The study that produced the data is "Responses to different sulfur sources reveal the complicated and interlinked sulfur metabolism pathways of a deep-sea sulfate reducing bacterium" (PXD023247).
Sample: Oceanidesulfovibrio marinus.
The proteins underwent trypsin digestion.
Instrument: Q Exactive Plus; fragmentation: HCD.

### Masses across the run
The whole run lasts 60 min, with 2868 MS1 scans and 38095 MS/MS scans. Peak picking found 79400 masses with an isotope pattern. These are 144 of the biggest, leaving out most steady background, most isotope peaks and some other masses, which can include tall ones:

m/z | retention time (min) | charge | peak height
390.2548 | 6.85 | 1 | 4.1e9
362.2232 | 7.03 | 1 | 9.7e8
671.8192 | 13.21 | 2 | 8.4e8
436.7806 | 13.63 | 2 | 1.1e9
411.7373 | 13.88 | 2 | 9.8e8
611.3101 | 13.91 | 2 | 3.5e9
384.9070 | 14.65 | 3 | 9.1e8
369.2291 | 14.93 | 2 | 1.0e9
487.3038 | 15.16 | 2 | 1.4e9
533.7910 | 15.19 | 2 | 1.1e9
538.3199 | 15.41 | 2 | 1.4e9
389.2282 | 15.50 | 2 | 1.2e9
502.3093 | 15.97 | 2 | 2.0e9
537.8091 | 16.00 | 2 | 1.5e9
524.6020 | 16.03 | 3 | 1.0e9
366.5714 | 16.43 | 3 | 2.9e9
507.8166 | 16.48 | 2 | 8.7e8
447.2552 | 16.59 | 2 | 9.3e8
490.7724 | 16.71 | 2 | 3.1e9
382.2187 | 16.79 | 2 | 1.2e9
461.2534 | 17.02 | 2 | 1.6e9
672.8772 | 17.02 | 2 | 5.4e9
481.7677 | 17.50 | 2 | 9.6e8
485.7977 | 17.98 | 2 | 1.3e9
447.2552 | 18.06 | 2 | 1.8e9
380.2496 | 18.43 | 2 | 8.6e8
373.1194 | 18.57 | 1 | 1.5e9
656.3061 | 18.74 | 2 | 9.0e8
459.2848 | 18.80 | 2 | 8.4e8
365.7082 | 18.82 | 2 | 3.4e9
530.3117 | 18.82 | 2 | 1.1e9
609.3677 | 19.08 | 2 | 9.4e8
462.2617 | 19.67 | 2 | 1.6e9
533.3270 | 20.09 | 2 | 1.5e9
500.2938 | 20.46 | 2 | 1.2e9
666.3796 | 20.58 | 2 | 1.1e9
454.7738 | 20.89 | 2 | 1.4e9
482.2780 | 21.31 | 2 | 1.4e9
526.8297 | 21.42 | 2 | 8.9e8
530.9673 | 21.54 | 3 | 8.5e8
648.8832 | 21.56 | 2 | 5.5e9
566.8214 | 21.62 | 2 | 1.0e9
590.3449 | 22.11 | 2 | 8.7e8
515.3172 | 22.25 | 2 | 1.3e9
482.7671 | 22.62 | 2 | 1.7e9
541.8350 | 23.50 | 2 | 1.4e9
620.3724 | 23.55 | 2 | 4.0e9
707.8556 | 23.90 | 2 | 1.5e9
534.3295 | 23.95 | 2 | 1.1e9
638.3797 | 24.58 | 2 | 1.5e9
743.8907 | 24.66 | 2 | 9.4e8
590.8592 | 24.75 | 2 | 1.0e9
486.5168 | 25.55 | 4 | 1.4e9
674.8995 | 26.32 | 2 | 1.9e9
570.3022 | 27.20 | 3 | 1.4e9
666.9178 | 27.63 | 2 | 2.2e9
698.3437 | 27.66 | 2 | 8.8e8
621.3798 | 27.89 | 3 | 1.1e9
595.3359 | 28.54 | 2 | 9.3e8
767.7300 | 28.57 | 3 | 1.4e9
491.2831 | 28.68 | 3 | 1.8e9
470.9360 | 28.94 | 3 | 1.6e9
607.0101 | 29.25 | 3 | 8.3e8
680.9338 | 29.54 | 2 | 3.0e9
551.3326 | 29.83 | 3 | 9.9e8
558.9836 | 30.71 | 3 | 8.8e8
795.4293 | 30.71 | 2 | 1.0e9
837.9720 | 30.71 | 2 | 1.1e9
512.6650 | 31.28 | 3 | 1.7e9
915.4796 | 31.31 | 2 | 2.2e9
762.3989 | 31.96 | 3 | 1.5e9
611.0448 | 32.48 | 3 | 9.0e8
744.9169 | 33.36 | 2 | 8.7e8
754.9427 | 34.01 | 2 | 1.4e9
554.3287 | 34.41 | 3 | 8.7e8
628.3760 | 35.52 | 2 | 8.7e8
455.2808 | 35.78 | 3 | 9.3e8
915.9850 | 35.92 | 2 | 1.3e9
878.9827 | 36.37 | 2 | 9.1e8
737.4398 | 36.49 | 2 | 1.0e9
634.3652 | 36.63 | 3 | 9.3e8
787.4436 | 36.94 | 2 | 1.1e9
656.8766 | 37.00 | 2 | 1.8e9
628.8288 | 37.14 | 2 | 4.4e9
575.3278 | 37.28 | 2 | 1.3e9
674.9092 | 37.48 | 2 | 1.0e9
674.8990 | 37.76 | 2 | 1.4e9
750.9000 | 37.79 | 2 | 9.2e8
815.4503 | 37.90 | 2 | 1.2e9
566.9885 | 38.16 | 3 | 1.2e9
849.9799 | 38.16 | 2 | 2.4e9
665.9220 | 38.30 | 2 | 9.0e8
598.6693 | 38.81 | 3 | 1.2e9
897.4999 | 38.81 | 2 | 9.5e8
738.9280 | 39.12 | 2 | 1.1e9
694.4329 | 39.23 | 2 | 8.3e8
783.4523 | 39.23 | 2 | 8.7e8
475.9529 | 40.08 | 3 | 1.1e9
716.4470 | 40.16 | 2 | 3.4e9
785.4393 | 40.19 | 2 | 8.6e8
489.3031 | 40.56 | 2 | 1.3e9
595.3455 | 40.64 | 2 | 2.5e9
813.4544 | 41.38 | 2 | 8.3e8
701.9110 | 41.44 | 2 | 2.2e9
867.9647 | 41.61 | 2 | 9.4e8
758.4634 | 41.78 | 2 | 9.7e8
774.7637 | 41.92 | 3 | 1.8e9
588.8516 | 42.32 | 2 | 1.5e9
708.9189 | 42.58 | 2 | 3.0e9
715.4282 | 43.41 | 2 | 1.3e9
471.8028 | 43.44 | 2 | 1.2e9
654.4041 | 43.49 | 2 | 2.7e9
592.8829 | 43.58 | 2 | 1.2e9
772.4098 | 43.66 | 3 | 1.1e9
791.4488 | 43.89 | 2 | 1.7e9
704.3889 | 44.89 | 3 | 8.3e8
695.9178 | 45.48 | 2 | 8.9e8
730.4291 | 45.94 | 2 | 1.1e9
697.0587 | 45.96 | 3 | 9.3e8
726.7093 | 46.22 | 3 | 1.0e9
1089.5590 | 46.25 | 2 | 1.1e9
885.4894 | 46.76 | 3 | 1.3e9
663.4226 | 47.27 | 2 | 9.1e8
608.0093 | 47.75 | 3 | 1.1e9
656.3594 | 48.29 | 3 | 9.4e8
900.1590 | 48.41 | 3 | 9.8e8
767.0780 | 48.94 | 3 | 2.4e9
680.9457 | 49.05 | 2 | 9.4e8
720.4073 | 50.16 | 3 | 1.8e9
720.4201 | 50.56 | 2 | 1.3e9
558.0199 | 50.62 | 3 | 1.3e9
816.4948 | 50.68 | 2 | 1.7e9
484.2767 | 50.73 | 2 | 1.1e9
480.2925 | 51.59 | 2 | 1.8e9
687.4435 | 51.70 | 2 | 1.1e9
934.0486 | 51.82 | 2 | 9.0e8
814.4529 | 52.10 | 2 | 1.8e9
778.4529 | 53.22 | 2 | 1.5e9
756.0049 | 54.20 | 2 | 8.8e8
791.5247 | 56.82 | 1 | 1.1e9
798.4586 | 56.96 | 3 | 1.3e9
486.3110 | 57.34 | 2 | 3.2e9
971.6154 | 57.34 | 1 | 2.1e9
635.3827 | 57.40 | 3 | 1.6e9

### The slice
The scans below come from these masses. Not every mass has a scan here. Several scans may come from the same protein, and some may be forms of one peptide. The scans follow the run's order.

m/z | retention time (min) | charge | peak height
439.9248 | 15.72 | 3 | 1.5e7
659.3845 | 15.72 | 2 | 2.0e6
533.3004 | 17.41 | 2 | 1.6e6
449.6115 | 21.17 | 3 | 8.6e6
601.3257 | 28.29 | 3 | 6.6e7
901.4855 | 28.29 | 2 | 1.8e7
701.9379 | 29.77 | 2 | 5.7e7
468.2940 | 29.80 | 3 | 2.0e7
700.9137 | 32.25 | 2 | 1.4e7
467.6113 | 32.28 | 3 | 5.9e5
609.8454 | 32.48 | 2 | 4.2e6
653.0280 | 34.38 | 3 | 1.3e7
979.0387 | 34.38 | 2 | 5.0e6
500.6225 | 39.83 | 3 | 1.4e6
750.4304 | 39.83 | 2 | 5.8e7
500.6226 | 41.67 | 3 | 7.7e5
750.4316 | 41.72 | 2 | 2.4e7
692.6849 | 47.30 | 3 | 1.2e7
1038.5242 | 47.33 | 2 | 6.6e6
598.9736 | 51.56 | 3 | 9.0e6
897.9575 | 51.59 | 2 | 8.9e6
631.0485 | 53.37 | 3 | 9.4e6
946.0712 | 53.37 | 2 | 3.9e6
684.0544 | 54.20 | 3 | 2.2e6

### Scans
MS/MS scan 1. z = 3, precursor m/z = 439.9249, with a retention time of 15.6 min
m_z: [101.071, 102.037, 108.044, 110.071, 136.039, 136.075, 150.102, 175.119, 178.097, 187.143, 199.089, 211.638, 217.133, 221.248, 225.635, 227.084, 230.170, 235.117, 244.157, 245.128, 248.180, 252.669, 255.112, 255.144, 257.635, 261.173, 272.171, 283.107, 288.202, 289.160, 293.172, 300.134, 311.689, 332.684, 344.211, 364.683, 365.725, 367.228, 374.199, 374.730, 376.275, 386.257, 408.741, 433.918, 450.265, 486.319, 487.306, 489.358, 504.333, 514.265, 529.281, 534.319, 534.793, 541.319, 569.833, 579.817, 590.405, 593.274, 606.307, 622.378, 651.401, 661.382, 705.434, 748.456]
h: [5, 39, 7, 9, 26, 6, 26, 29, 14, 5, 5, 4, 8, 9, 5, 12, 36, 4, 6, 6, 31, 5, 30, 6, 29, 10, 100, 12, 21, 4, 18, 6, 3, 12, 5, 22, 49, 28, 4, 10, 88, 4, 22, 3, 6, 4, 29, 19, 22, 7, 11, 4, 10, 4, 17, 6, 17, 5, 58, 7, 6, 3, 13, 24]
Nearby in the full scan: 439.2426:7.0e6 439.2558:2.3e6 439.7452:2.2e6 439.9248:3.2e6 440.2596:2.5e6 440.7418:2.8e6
Best candidate: (tmt)-HM(ox)VDTLK(tmt) [99%]
Protein: HAMP domain-containing protein (E8L03_19785, A0ABX6NLB8)
Peak assignments:
mz,ion
110.07,imm H
230.17,cleaved tag
257.64,b2++
344.21,y4-H2O++
364.68,b4++
367.23,b1+
376.28,y1+
433.92,precursor-H2O+++
450.27,b2-CH4SO+
489.36,y2+
514.27,b2+
590.41,y3+
705.43,y4+

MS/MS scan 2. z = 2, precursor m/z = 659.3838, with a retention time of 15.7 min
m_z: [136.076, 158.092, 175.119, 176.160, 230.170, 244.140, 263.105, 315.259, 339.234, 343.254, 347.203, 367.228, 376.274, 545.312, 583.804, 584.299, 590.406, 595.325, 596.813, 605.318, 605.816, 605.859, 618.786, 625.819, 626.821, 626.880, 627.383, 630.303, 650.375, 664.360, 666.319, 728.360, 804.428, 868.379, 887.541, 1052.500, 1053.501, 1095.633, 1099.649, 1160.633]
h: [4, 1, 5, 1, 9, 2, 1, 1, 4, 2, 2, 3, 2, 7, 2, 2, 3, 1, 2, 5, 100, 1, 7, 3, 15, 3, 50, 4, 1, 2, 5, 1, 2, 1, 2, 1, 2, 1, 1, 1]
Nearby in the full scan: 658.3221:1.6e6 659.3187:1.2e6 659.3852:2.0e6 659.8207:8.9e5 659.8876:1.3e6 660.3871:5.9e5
The same neutral mass as scan 1, in a different charge state and at about the same time. Shared peaks include scan 1's b1+, y1+ and y3+.
Best candidate: (tmt)-HM(ox)VDTLK(tmt) [90%]
Protein: HAMP domain-containing protein (E8L03_19785, A0ABX6NLB8)
Peak assignments:
mz,ion
230.17,cleaved tag
339.23,a1+
367.23,b1+
376.27,y1+
590.41,y3+
595.33,b3-H2O+
627.38,precursor-CH4SO++
650.38,precursor-H2O++
664.36,b4-CH4SO+
728.36,b4+
887.54,y6-CH4SO+

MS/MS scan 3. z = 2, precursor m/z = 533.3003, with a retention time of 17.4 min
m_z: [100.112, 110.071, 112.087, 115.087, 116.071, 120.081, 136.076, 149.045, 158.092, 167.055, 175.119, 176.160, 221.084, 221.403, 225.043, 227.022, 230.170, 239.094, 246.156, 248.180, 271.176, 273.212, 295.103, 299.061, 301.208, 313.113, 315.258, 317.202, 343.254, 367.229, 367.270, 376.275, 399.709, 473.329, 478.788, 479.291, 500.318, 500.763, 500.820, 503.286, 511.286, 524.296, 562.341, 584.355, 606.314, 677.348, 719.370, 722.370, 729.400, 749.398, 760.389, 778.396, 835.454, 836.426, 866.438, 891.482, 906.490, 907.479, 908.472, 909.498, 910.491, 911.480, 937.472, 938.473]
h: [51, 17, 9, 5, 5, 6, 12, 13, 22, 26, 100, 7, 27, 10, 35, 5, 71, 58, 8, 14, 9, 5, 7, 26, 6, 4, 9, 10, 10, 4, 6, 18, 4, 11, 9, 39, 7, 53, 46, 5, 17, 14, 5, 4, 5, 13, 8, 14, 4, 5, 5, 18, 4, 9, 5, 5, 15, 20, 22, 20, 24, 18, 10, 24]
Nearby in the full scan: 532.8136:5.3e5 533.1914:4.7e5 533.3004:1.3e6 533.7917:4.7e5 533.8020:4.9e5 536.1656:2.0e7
Best candidate: (tmt)-STMGATLR [98%]
Protein: Chemotaxis protein (DQK91_14325, A0A6P1ZI13)
Peak assignments:
mz,ion
112.09,imm R-NH3
158.09,y1-NH3+
175.12,y1+
230.17,cleaved tag
271.18,y2-NH3+
317.20,b1+
524.30,precursor-H2O++
606.31,b4+
677.35,b5+
749.40,y7+
760.39,b6-H2O+
778.40,b6+
891.48,b7+

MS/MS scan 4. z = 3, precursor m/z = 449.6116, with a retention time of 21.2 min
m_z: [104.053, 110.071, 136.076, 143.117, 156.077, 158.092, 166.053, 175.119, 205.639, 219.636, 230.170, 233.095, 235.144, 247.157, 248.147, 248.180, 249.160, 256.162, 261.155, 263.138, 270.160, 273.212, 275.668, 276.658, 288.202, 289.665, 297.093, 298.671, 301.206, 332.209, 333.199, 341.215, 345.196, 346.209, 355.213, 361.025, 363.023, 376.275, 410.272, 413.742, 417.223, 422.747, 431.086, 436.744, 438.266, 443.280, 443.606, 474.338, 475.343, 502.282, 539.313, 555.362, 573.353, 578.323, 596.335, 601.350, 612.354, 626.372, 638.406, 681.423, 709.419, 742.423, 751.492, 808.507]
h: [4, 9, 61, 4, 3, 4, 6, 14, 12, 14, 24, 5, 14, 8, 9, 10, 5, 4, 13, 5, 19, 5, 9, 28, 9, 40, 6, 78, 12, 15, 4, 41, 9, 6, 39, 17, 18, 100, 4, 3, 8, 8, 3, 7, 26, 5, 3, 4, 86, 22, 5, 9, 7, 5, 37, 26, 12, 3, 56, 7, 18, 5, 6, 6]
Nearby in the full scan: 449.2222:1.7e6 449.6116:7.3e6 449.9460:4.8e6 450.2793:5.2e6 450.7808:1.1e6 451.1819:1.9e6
Best candidate: (tmt)-AHTGLYVK(tmt) [99%]
Protein: D-alanyl-D-alanine carboxypeptidase/D-alanyl-D-alanine-endopeptidase (dacB, A0ABX6NGR9)
Peak assignments:
mz,ion
110.07,imm H
136.08,imm Y
219.64,b2++
230.17,cleaved tag
235.14,internal YV-CO
261.16,b3-H2O++
263.14,internal YV
270.16,b3++
273.21,a1+
289.67,b4-H2O++
298.67,b4++
301.21,b1+
346.21,b5-H2O++
355.21,b5++
376.28,y1+
410.27,a2+
436.74,b6++
438.27,b2+
443.61,precursor-H2O+++
475.34,y2+
539.31,b3+
578.32,b4-H2O+
596.34,b4+
638.41,y3+
681.42,a5+
709.42,b5+
751.49,y4+
808.51,y5+

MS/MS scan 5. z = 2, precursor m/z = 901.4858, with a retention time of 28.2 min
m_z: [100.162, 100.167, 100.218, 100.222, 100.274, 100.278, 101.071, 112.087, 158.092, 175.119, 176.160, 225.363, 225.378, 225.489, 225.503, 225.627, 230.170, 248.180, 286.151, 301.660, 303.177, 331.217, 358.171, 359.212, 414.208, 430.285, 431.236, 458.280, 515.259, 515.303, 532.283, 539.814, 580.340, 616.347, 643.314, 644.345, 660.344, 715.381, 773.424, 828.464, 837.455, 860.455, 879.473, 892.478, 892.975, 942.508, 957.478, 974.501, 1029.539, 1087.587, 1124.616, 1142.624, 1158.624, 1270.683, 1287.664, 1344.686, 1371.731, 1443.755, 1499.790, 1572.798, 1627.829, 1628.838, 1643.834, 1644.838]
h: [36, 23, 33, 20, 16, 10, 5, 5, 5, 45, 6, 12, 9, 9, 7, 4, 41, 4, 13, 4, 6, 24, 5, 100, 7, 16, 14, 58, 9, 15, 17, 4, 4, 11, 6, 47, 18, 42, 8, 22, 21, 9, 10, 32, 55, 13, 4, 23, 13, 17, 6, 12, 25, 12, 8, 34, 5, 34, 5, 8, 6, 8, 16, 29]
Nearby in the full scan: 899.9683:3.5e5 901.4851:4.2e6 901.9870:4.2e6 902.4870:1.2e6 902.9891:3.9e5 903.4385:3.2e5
Best candidate: (tmt)-EVGEAINSIQTGAQR [99%]
Protein: HAMP domain-containing protein (E8L03_19785, A0ABX6NLB8)
Peak assignments:
mz,ion
101.07,imm Q
112.09,imm R-NH3
158.09,y1-NH3+
175.12,y1+
230.17,cleaved tag
286.15,y2-NH3+
303.18,y2+
331.22,a1+
358.17,internal QTGA
359.21,b1+
414.21,y4-NH3+
430.29,a2+
431.24,y4+
458.28,b2+
515.26,y5-NH3+
515.30,b3+
532.28,y5+
616.35,a4+
643.31,y6-NH3+
644.35,b4+
660.34,y6+
715.38,b5+
773.42,y7+
828.46,b6+
860.46,y8+
892.48,precursor-H2O++
892.98,precursor-NH3++
942.51,b7+
957.48,y9-NH3+
974.50,y9+
1029.54,b8+
1087.59,y10+
1124.62,b9-H2O+
1142.62,b9+
1158.62,y11+
1270.68,b10+
1287.66,y12+
1344.69,y13+
1371.73,b11+
1443.76,y14+
1499.79,b13+

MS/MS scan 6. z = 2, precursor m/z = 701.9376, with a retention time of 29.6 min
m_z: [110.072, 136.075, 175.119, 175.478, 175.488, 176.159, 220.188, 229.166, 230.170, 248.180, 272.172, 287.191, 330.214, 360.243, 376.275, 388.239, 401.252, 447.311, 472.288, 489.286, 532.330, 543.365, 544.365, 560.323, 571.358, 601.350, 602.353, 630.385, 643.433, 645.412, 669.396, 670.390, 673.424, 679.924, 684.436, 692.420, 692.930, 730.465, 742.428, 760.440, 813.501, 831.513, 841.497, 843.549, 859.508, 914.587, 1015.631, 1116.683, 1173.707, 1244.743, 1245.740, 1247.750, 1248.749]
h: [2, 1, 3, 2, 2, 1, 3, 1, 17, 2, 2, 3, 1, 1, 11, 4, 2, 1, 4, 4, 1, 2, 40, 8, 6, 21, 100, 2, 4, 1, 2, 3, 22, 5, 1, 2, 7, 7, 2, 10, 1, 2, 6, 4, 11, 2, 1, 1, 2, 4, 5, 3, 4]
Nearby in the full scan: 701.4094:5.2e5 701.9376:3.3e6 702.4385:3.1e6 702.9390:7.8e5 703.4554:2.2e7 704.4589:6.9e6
Best candidate: (tmt)-GTTALSVPAK(tmt) [99%]
Protein: Chemotaxis protein (DQK91_14325, A0A6P1ZI13)
Peak assignments:
mz,ion
230.17,cleaved tag
287.19,b1+
360.24,a2+
376.28,y1+
388.24,b2+
447.31,y2+
489.29,b3+
532.33,a4+
544.37,y3+
560.32,b4+
643.43,y4+
692.93,precursor-H2O++
730.47,y5+
742.43,b6-H2O+
760.44,b6+
831.51,a7+
841.50,b7-H2O+
843.55,y6+
859.51,b7+
914.59,y7+
1015.63,y8+
1116.68,y9+

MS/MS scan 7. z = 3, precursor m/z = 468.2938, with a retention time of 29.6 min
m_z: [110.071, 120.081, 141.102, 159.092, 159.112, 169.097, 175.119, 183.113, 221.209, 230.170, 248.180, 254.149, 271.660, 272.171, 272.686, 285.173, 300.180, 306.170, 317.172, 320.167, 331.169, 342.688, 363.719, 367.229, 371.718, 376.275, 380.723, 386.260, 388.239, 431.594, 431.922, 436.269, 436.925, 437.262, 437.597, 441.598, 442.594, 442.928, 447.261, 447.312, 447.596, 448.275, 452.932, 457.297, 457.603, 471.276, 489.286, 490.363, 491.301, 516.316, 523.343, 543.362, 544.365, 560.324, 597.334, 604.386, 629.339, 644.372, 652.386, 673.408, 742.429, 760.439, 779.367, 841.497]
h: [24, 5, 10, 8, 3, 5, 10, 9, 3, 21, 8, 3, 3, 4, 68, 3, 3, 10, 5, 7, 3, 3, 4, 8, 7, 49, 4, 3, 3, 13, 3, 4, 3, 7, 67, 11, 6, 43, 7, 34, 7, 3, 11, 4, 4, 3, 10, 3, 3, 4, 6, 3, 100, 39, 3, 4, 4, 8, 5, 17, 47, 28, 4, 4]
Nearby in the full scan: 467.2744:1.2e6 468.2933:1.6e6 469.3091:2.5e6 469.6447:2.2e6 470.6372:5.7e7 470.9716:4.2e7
The same neutral mass as scan 6, at another charge and at about the same time. Recurring here: that scan's b2+, b3+, b4+, b6+, y1+, y2+ and y3+.
Best candidate: (tmt)-GTTALSVPAK(tmt) [99%]
Protein: Chemotaxis protein (DQK91_14325, A0A6P1ZI13)
Peak assignments:
mz,ion
141.10,internal PA-CO
169.10,internal PA
230.17,cleaved tag
272.69,y3++
376.28,y1+
388.24,b2+
447.31,y2+
471.28,b3-H2O+
489.29,b3+
544.37,y3+
560.32,b4+
673.41,b5+
742.43,b6-H2O+
760.44,b6+
841.50,b7-H2O+

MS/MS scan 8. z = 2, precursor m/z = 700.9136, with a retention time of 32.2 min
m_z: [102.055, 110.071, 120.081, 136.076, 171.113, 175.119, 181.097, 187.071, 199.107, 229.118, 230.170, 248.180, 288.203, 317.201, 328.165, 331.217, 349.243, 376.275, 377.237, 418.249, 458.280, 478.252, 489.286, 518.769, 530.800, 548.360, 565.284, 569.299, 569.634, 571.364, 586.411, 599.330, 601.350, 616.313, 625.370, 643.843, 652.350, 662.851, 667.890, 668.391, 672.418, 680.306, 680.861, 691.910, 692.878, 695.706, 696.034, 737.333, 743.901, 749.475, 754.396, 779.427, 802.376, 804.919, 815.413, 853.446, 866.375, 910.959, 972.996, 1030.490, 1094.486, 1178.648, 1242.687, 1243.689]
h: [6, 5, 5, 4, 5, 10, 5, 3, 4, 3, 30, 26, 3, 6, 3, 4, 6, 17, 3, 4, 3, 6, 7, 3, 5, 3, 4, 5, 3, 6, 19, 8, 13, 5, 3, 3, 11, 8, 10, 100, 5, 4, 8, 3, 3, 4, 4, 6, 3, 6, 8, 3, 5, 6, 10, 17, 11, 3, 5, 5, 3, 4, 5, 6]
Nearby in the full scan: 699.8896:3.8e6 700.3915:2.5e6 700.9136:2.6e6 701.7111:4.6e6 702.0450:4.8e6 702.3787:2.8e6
Best candidate: (tmt)-STAYYPLK(tmt) [99%]
Protein: HAMP domain-containing protein (E8L03_19785, A0ABX6NLB8)
Peak assignments:
mz,ion
136.08,imm Y
230.17,cleaved tag
317.20,b1+
376.28,y1+
418.25,b2+
489.29,b3+
586.41,y3+
652.35,b4+
691.91,precursor-H2O++
749.48,y4+
815.41,b5+

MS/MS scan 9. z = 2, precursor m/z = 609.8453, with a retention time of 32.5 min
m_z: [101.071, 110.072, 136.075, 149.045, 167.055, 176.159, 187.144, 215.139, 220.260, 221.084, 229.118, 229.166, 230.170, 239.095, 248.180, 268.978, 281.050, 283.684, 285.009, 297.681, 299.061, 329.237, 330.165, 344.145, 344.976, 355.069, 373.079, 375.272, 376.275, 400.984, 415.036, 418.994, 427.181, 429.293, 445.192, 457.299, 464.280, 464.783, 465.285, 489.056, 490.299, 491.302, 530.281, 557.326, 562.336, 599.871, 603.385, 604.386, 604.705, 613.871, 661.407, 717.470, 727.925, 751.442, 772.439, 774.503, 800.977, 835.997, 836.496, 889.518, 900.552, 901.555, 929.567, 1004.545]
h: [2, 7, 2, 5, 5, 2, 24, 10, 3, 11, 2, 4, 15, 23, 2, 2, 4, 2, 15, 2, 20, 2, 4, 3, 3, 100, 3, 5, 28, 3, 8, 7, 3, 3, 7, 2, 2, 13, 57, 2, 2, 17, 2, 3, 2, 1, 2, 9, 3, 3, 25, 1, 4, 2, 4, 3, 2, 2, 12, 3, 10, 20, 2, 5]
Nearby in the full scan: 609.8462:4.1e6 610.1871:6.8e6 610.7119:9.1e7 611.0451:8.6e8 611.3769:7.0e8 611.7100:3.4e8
Best candidate: TLDDLGLDK(tmt) [99%]
Protein: HAMP domain-containing protein (E8L03_19785, A0ABX6NLB8)
Peak assignments:
mz,ion
187.14,a2+
215.14,b2+
230.17,cleaved tag
330.17,b3+
344.15,internal LDD
376.28,y1+
427.18,b4-H2O+
445.19,b4+
491.30,y2+
604.39,y3+
661.41,y4+
889.52,y6+
1004.55,y7+

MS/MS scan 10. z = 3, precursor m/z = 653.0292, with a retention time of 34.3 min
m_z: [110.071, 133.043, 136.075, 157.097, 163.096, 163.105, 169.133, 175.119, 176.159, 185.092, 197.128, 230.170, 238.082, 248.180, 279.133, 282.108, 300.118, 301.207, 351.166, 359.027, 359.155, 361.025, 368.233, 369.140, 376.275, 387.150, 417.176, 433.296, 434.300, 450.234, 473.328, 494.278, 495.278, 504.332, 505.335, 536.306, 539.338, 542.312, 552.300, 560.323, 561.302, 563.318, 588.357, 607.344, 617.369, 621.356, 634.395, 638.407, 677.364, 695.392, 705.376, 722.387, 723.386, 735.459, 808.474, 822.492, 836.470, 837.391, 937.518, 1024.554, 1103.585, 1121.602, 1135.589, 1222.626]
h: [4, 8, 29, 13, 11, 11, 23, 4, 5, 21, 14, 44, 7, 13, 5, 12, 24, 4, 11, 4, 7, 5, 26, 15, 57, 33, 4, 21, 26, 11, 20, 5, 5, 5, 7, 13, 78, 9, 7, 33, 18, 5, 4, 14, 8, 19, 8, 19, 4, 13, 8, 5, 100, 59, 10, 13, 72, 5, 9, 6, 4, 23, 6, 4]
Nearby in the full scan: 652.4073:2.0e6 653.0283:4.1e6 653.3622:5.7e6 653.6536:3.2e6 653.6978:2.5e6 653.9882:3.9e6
Best candidate: (tmt)-ATGTYIPSDSPVYK(tmt) [99%]
Protein: HAMP domain-containing protein (E8L03_19785, A0ABX6NLB8)
Peak assignments:
mz,ion
136.08,imm Y
157.10,internal PS-CO
169.13,internal PV-CO
185.09,internal PS
197.13,internal PV
230.17,cleaved tag
282.11,internal PSD-H2O
300.12,internal PSD
301.21,b1+
368.23,y4++
376.28,y1+
387.15,internal PSDS
539.34,y2+
542.31,b4-H2O+
552.30,y8-H2O++
560.32,b4+
561.30,y8++
638.41,y3+
695.39,a5+
705.38,b5-H2O+
723.39,b5+
735.46,y4+
808.47,a6+
822.49,y5+
836.47,b6+
937.52,y6+
1024.55,y7+
1103.59,y8-H2O+
1121.60,y8+
1135.59,b9+

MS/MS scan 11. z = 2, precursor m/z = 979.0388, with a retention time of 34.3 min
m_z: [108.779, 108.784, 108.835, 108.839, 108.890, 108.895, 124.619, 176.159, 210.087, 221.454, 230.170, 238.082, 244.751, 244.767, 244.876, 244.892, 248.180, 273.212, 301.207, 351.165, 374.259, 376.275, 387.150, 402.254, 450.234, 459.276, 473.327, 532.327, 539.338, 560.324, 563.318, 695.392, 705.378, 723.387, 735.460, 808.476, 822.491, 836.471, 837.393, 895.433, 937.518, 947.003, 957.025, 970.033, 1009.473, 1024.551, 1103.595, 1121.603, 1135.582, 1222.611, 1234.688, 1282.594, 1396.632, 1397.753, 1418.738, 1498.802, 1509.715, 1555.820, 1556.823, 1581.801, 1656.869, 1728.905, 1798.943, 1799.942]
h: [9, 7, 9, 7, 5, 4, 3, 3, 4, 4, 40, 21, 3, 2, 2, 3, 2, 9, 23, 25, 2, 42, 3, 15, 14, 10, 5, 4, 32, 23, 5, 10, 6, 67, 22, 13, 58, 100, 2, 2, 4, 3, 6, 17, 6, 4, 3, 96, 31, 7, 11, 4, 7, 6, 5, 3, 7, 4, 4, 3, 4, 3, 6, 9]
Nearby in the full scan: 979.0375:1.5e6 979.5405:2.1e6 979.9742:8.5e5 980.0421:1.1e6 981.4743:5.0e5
Same neutral mass as scan 10, at another charge and at about the same time. The peaks in common include that scan's b9+, y1+, y2+, y4+, y5+, y6+, y7+ and y8+.
Best candidate: (tmt)-ATGTYIPSDSPVYK(tmt) [99%]
Protein: HAMP domain-containing protein (E8L03_19785, A0ABX6NLB8)
Peak assignments:
mz,ion
230.17,cleaved tag
273.21,a1+
301.21,b1+
374.26,a2+
376.28,y1+
387.15,internal PSDS
402.25,b2+
459.28,b3+
532.33,a4+
539.34,y2+
560.32,b4+
695.39,a5+
705.38,b5-H2O+
723.39,b5+
735.46,y4+
808.48,a6+
822.49,y5+
836.47,b6+
937.52,y6+
970.03,precursor-H2O++
1024.55,y7+
1103.60,y8-H2O+
1121.60,y8+
1135.58,b9+
1222.61,b10+
1234.69,y9+
1397.75,y10+
1418.74,b12+
1498.80,y11+
1555.82,y12+
1556.82,y12+ 13C
1581.80,b13+
1656.87,y13+

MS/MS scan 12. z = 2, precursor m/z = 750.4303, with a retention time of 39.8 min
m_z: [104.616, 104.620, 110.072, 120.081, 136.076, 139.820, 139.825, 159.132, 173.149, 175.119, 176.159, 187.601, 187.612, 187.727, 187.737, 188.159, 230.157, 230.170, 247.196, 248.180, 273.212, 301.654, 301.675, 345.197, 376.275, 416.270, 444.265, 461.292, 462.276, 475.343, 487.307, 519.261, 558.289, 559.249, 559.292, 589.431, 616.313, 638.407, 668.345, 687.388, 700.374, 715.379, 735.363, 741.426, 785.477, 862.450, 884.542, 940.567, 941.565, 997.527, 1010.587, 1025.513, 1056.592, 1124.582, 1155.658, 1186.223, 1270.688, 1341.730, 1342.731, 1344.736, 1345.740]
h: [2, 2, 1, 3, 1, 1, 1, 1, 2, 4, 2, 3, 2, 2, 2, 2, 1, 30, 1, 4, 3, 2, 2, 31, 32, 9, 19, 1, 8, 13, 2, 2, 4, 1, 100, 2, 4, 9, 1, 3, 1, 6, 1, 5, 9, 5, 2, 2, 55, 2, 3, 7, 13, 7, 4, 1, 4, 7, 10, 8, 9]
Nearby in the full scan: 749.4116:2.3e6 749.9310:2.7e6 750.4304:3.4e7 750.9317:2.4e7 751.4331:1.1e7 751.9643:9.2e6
Best candidate: (tmt)-DVN(deam)GVFYVK(tmt) [99%]
Protein: Chemotaxis protein (DQK91_14325, A0A6P1ZI13)
Peak assignments:
mz,ion
120.08,imm F
136.08,imm Y
230.17,cleaved tag
345.20,b1+
376.28,y1+
416.27,a2+
444.27,b2+
475.34,y2+
559.29,b3+
616.31,b4+
638.41,y3+
687.39,a5+
715.38,b5+
741.43,precursor-H2O++
785.48,y4+
862.45,b6+
884.54,y5+
941.57,y6+
1025.51,b7+
1056.59,y7+
1124.58,b8+
1155.66,y8+

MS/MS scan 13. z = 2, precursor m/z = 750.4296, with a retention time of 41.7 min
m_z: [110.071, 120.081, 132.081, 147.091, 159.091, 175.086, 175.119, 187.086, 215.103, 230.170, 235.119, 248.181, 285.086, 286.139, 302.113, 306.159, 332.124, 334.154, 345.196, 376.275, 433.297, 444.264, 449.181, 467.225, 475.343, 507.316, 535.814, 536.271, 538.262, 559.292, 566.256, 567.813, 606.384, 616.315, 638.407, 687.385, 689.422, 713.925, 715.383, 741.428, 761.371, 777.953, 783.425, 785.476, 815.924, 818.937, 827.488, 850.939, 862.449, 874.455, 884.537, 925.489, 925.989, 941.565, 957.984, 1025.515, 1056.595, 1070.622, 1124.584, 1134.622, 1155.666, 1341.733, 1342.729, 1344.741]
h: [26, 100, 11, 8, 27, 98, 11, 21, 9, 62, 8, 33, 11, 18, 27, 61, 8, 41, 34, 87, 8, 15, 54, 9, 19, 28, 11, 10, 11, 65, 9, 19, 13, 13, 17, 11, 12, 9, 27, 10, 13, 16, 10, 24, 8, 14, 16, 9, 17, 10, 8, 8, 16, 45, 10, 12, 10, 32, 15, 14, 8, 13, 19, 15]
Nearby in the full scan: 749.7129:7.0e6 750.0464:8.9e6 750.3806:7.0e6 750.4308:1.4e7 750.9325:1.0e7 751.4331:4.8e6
Same precursor as scan 12, but 2 min later. Shared peaks include scan 12's y1+, y2+, y3+, y4+, y5+, y6+, y7+ and y8+.
Best candidate: (tmt)-DVN(deam)GVFYVK(tmt) [99%]
Protein: Chemotaxis protein (DQK91_14325, A0A6P1ZI13)
Peak assignments:
mz,ion
120.08,imm F
230.17,cleaved tag
345.20,b1+
376.28,y1+
444.26,b2+
467.23,internal GVFY
475.34,y2+
559.29,b3+
616.32,b4+
638.41,y3+
687.39,a5+
715.38,b5+
741.43,precursor-H2O++
785.48,y4+
862.45,b6+
884.54,y5+
941.57,y6+
1025.52,b7+
1056.60,y7+
1124.58,b8+
1155.67,y8+

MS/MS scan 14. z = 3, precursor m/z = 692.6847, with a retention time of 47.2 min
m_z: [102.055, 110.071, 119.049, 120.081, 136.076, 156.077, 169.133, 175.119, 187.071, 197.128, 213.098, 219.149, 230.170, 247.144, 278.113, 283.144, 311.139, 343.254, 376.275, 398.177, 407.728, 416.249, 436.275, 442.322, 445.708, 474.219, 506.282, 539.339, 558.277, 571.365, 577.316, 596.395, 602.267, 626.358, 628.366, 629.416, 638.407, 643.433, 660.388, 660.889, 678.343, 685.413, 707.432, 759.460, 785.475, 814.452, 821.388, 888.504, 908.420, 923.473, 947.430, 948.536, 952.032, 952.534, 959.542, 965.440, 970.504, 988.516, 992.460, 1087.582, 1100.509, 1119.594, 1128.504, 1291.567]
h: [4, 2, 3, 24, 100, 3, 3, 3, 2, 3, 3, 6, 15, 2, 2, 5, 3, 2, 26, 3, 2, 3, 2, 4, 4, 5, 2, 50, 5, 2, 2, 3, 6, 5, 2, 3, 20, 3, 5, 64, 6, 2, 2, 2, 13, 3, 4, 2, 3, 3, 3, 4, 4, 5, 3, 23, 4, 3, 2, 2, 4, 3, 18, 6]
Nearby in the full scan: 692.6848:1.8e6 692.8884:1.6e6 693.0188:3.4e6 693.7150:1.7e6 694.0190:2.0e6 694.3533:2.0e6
Best candidate: (tmt)-FEADESGYYFVYK(tmt) [99%]
Protein: Chemotaxis protein (DQK91_14325, A0A6P1ZI13)
Peak assignments:
mz,ion
102.06,imm E
120.08,imm F
136.08,imm Y
187.07,internal AD
219.15,internal FV-CO
230.17,cleaved tag
247.14,internal FV
283.14,internal YF-CO
311.14,internal YF
376.28,y1+
506.28,b2+
539.34,y2+
577.32,b3+
638.41,y3+
785.48,y4+
821.39,b5+
908.42,b6+
947.43,b7-H2O+
948.54,y5+
965.44,b7+
1100.51,a8+
1128.50,b8+
1291.57,b9+

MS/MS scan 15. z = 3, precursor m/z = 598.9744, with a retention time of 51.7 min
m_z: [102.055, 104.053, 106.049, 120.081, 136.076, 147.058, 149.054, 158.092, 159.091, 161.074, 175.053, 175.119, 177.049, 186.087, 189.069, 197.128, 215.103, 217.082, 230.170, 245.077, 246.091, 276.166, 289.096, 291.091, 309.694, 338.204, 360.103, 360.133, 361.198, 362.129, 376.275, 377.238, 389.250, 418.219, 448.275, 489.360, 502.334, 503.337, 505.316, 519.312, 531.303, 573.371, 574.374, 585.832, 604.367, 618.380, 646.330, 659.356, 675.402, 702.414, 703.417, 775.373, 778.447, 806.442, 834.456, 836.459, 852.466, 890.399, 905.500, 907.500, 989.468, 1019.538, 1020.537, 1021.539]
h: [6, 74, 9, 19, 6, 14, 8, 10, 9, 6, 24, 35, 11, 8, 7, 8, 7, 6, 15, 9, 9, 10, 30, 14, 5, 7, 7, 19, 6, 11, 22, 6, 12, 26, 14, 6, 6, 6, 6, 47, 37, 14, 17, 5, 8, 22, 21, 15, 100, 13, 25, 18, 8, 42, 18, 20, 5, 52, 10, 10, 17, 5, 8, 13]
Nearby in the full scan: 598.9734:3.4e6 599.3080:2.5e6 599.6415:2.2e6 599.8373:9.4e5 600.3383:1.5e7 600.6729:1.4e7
Best candidate: (tmt)-FAAVGMVDEDLGWR [99%]
Protein: HAMP domain-containing protein (E8L03_19785, A0ABX6NLB8)
Peak assignments:
mz,ion
102.06,imm E
104.05,imm M
120.08,imm F
158.09,y1-NH3+
159.09,imm W
161.07,internal GM-CO
175.12,y1+
189.07,internal GM
215.10,internal VD
217.08,internal DE-CO
230.17,cleaved tag
245.08,internal DE
360.10,internal DED
361.20,y2+
377.24,b1+
418.22,y3+
448.28,b2+
519.31,b3+
531.30,y4+
618.38,b4+
646.33,y5+
675.40,b5+
775.37,y6+
778.45,a6+
806.44,b6+
890.40,y7+
989.47,y8+
1020.54,b8+

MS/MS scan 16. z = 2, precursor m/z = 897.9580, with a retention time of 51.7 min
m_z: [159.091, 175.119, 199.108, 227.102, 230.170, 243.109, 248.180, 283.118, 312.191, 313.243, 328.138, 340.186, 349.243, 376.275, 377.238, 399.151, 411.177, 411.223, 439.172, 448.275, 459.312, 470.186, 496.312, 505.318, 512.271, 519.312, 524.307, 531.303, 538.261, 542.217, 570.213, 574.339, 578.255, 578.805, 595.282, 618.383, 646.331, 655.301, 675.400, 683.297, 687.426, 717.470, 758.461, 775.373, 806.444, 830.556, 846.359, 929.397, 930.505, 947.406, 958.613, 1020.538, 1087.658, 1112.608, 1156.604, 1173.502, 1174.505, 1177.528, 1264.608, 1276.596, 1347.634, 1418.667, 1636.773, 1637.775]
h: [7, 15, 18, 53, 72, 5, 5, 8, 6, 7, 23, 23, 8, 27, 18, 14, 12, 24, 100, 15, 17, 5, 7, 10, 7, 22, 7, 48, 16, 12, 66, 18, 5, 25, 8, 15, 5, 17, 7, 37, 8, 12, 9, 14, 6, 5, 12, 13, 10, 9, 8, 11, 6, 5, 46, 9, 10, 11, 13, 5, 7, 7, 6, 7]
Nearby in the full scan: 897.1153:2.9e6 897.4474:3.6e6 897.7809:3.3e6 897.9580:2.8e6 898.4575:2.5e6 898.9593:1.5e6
Same neutral mass as scan 15, in a different charge state and at about the same time. The peaks in common include that scan's b4+, b5+, b6+, b8+, y1+, y4+, y5+ and y6+.
Best candidate: (tmt)-FAAVGMVDEDLGWR [99%]
Protein: HAMP domain-containing protein (E8L03_19785, A0ABX6NLB8)
Peak assignments:
mz,ion
159.09,imm W
175.12,y1+
230.17,cleaved tag
349.24,a1+
377.24,b1+
448.28,b2+
519.31,b3+
531.30,y4+
618.38,b4+
646.33,y5+
675.40,b5+
775.37,y6+
806.44,b6+
1020.54,b8+
1177.53,y10+
1264.61,b10+
1276.60,y11+
1347.63,y12+
1418.67,y13+

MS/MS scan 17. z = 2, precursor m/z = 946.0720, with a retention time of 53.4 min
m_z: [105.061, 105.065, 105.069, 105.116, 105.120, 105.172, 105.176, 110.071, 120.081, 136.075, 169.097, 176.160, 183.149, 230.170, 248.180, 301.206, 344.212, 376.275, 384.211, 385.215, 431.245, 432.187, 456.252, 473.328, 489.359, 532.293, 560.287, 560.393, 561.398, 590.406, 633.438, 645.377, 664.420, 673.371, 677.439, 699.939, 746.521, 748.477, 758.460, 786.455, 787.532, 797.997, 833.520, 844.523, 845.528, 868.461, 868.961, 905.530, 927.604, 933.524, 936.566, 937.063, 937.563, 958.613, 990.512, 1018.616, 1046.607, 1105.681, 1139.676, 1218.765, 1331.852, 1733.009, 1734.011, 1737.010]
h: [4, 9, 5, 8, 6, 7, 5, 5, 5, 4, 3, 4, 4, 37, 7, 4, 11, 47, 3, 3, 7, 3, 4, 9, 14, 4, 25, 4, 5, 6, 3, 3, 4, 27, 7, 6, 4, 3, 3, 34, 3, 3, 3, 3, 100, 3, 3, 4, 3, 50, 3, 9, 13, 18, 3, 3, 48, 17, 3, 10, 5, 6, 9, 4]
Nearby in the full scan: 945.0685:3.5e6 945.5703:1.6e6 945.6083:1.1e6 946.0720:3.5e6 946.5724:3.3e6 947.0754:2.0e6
Best candidate: (tmt)-NSELLFIPASTLK(tmt) [99%]
Protein: D-alanyl-D-alanine carboxypeptidase/D-alanyl-D-alanine-endopeptidase (dacB, A0ABX6NGR9)
Peak assignments:
mz,ion
120.08,imm F
169.10,internal PA
230.17,cleaved tag
344.21,b1+
376.28,y1+
431.25,b2+
489.36,y2+
532.29,a3+
560.29,b3+
590.41,y3+
645.38,a4+
673.37,b4+
677.44,y4+
748.48,y5+
758.46,a5+
786.46,b5+
845.53,y6+
905.53,a6+
933.52,b6+
937.06,precursor-H2O++
937.56,precursor-NH3++
958.61,y7+
1018.62,a7+
1046.61,b7+
1105.68,y8+
1218.77,y9+
1331.85,y10+

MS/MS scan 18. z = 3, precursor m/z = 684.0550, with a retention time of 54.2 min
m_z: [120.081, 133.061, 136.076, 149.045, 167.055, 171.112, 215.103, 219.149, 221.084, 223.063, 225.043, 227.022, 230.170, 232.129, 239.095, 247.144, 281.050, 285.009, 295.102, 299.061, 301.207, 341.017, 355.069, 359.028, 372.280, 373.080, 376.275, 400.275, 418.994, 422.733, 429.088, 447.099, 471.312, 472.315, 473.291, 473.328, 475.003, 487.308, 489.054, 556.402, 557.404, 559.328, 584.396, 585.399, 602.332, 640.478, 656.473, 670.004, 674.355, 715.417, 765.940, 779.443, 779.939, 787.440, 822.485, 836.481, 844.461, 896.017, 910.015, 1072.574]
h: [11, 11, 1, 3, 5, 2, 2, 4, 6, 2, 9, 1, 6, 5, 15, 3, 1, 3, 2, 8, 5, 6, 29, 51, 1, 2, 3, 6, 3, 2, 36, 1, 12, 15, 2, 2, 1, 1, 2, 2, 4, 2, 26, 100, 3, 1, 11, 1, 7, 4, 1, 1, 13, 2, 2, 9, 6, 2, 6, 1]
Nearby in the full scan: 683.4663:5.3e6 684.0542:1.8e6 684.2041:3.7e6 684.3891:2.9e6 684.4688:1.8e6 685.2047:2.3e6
Best candidate: (tmt)-TLDDLGLDK(tmt)ELFVN [99%]
Protein: HAMP domain-containing protein (E8L03_19785, A0ABX6NLB8)
Peak assignments:
mz,ion
120.08,imm F
133.06,y1+
215.10,y2-NH3+
230.17,cleaved tag
232.13,y2+
559.33,b3+
674.36,b4+
715.42,b9++
779.94,b10++
787.44,b5+
836.48,b11++
844.46,b6+
910.02,b12++
1072.57,b8+

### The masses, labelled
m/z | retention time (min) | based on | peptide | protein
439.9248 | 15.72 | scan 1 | (tmt)-HM(ox)VDTLK(tmt) | HAMP domain-containing protein (A0ABX6NLB8)
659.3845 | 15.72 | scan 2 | (tmt)-HM(ox)VDTLK(tmt) | HAMP domain-containing protein (A0ABX6NLB8)
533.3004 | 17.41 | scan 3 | (tmt)-STMGATLR | Chemotaxis protein (A0A6P1ZI13)
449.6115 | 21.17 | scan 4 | (tmt)-AHTGLYVK(tmt) | dacB
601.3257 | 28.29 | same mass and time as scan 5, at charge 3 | (tmt)-EVGEAINSIQTGAQR | HAMP domain-containing protein (A0ABX6NLB8)
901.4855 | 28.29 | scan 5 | (tmt)-EVGEAINSIQTGAQR | HAMP domain-containing protein (A0ABX6NLB8)
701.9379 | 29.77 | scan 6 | (tmt)-GTTALSVPAK(tmt) | Chemotaxis protein (A0A6P1ZI13)
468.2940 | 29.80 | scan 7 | (tmt)-GTTALSVPAK(tmt) | Chemotaxis protein (A0A6P1ZI13)
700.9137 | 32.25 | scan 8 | (tmt)-STAYYPLK(tmt) | HAMP domain-containing protein (A0ABX6NLB8)
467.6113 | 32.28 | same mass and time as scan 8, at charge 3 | (tmt)-STAYYPLK(tmt) | HAMP domain-containing protein (A0ABX6NLB8)
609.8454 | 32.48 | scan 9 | TLDDLGLDK(tmt) | HAMP domain-containing protein (A0ABX6NLB8)
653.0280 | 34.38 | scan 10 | (tmt)-ATGTYIPSDSPVYK(tmt) | HAMP domain-containing protein (A0ABX6NLB8)
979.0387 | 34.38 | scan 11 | (tmt)-ATGTYIPSDSPVYK(tmt) | HAMP domain-containing protein (A0ABX6NLB8)
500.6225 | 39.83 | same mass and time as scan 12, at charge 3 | (tmt)-DVN(deam)GVFYVK(tmt) | Chemotaxis protein (A0A6P1ZI13)
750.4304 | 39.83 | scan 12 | (tmt)-DVN(deam)GVFYVK(tmt) | Chemotaxis protein (A0A6P1ZI13)
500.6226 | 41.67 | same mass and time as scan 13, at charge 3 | (tmt)-DVN(deam)GVFYVK(tmt) | Chemotaxis protein (A0A6P1ZI13)
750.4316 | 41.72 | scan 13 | (tmt)-DVN(deam)GVFYVK(tmt) | Chemotaxis protein (A0A6P1ZI13)
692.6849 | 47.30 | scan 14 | (tmt)-FEADESGYYFVYK(tmt) | Chemotaxis protein (A0A6P1ZI13)
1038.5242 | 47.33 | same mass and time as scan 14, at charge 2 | (tmt)-FEADESGYYFVYK(tmt) | Chemotaxis protein (A0A6P1ZI13)
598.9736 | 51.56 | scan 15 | (tmt)-FAAVGMVDEDLGWR | HAMP domain-containing protein (A0ABX6NLB8)
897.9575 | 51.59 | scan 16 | (tmt)-FAAVGMVDEDLGWR | HAMP domain-containing protein (A0ABX6NLB8)
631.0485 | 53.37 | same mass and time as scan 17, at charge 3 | (tmt)-NSELLFIPASTLK(tmt) | dacB
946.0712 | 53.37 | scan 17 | (tmt)-NSELLFIPASTLK(tmt) | dacB
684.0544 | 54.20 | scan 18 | (tmt)-TLDDLGLDK(tmt)ELFVN | HAMP domain-containing protein (A0ABX6NLB8)

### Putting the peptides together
- Scans 1, 2, 5, 8, 9, 10, 11, 15, 16 and 18: 7 peptides of HAMP domain-containing protein (E8L03_19785, A0ABX6NLB8). These scans cover residues 164-177, 197-204, 261-274, 290-303, 387-393 and 602-616 of its 717 residues.
- Scans 3, 6, 7, 12, 13 and 14: 4 peptides of Chemotaxis protein (DQK91_14325, A0A6P1ZI13). These scans cover residues 92-114, 127-135 and 269-276 of its 604 residues.
- Scans 4 and 17: 2 peptides of D-alanyl-D-alanine carboxypeptidase/D-alanyl-D-alanine-endopeptidase (dacB, A0ABX6NGR9). These scans cover residues 80-87 and 99-111 of its 522 residues.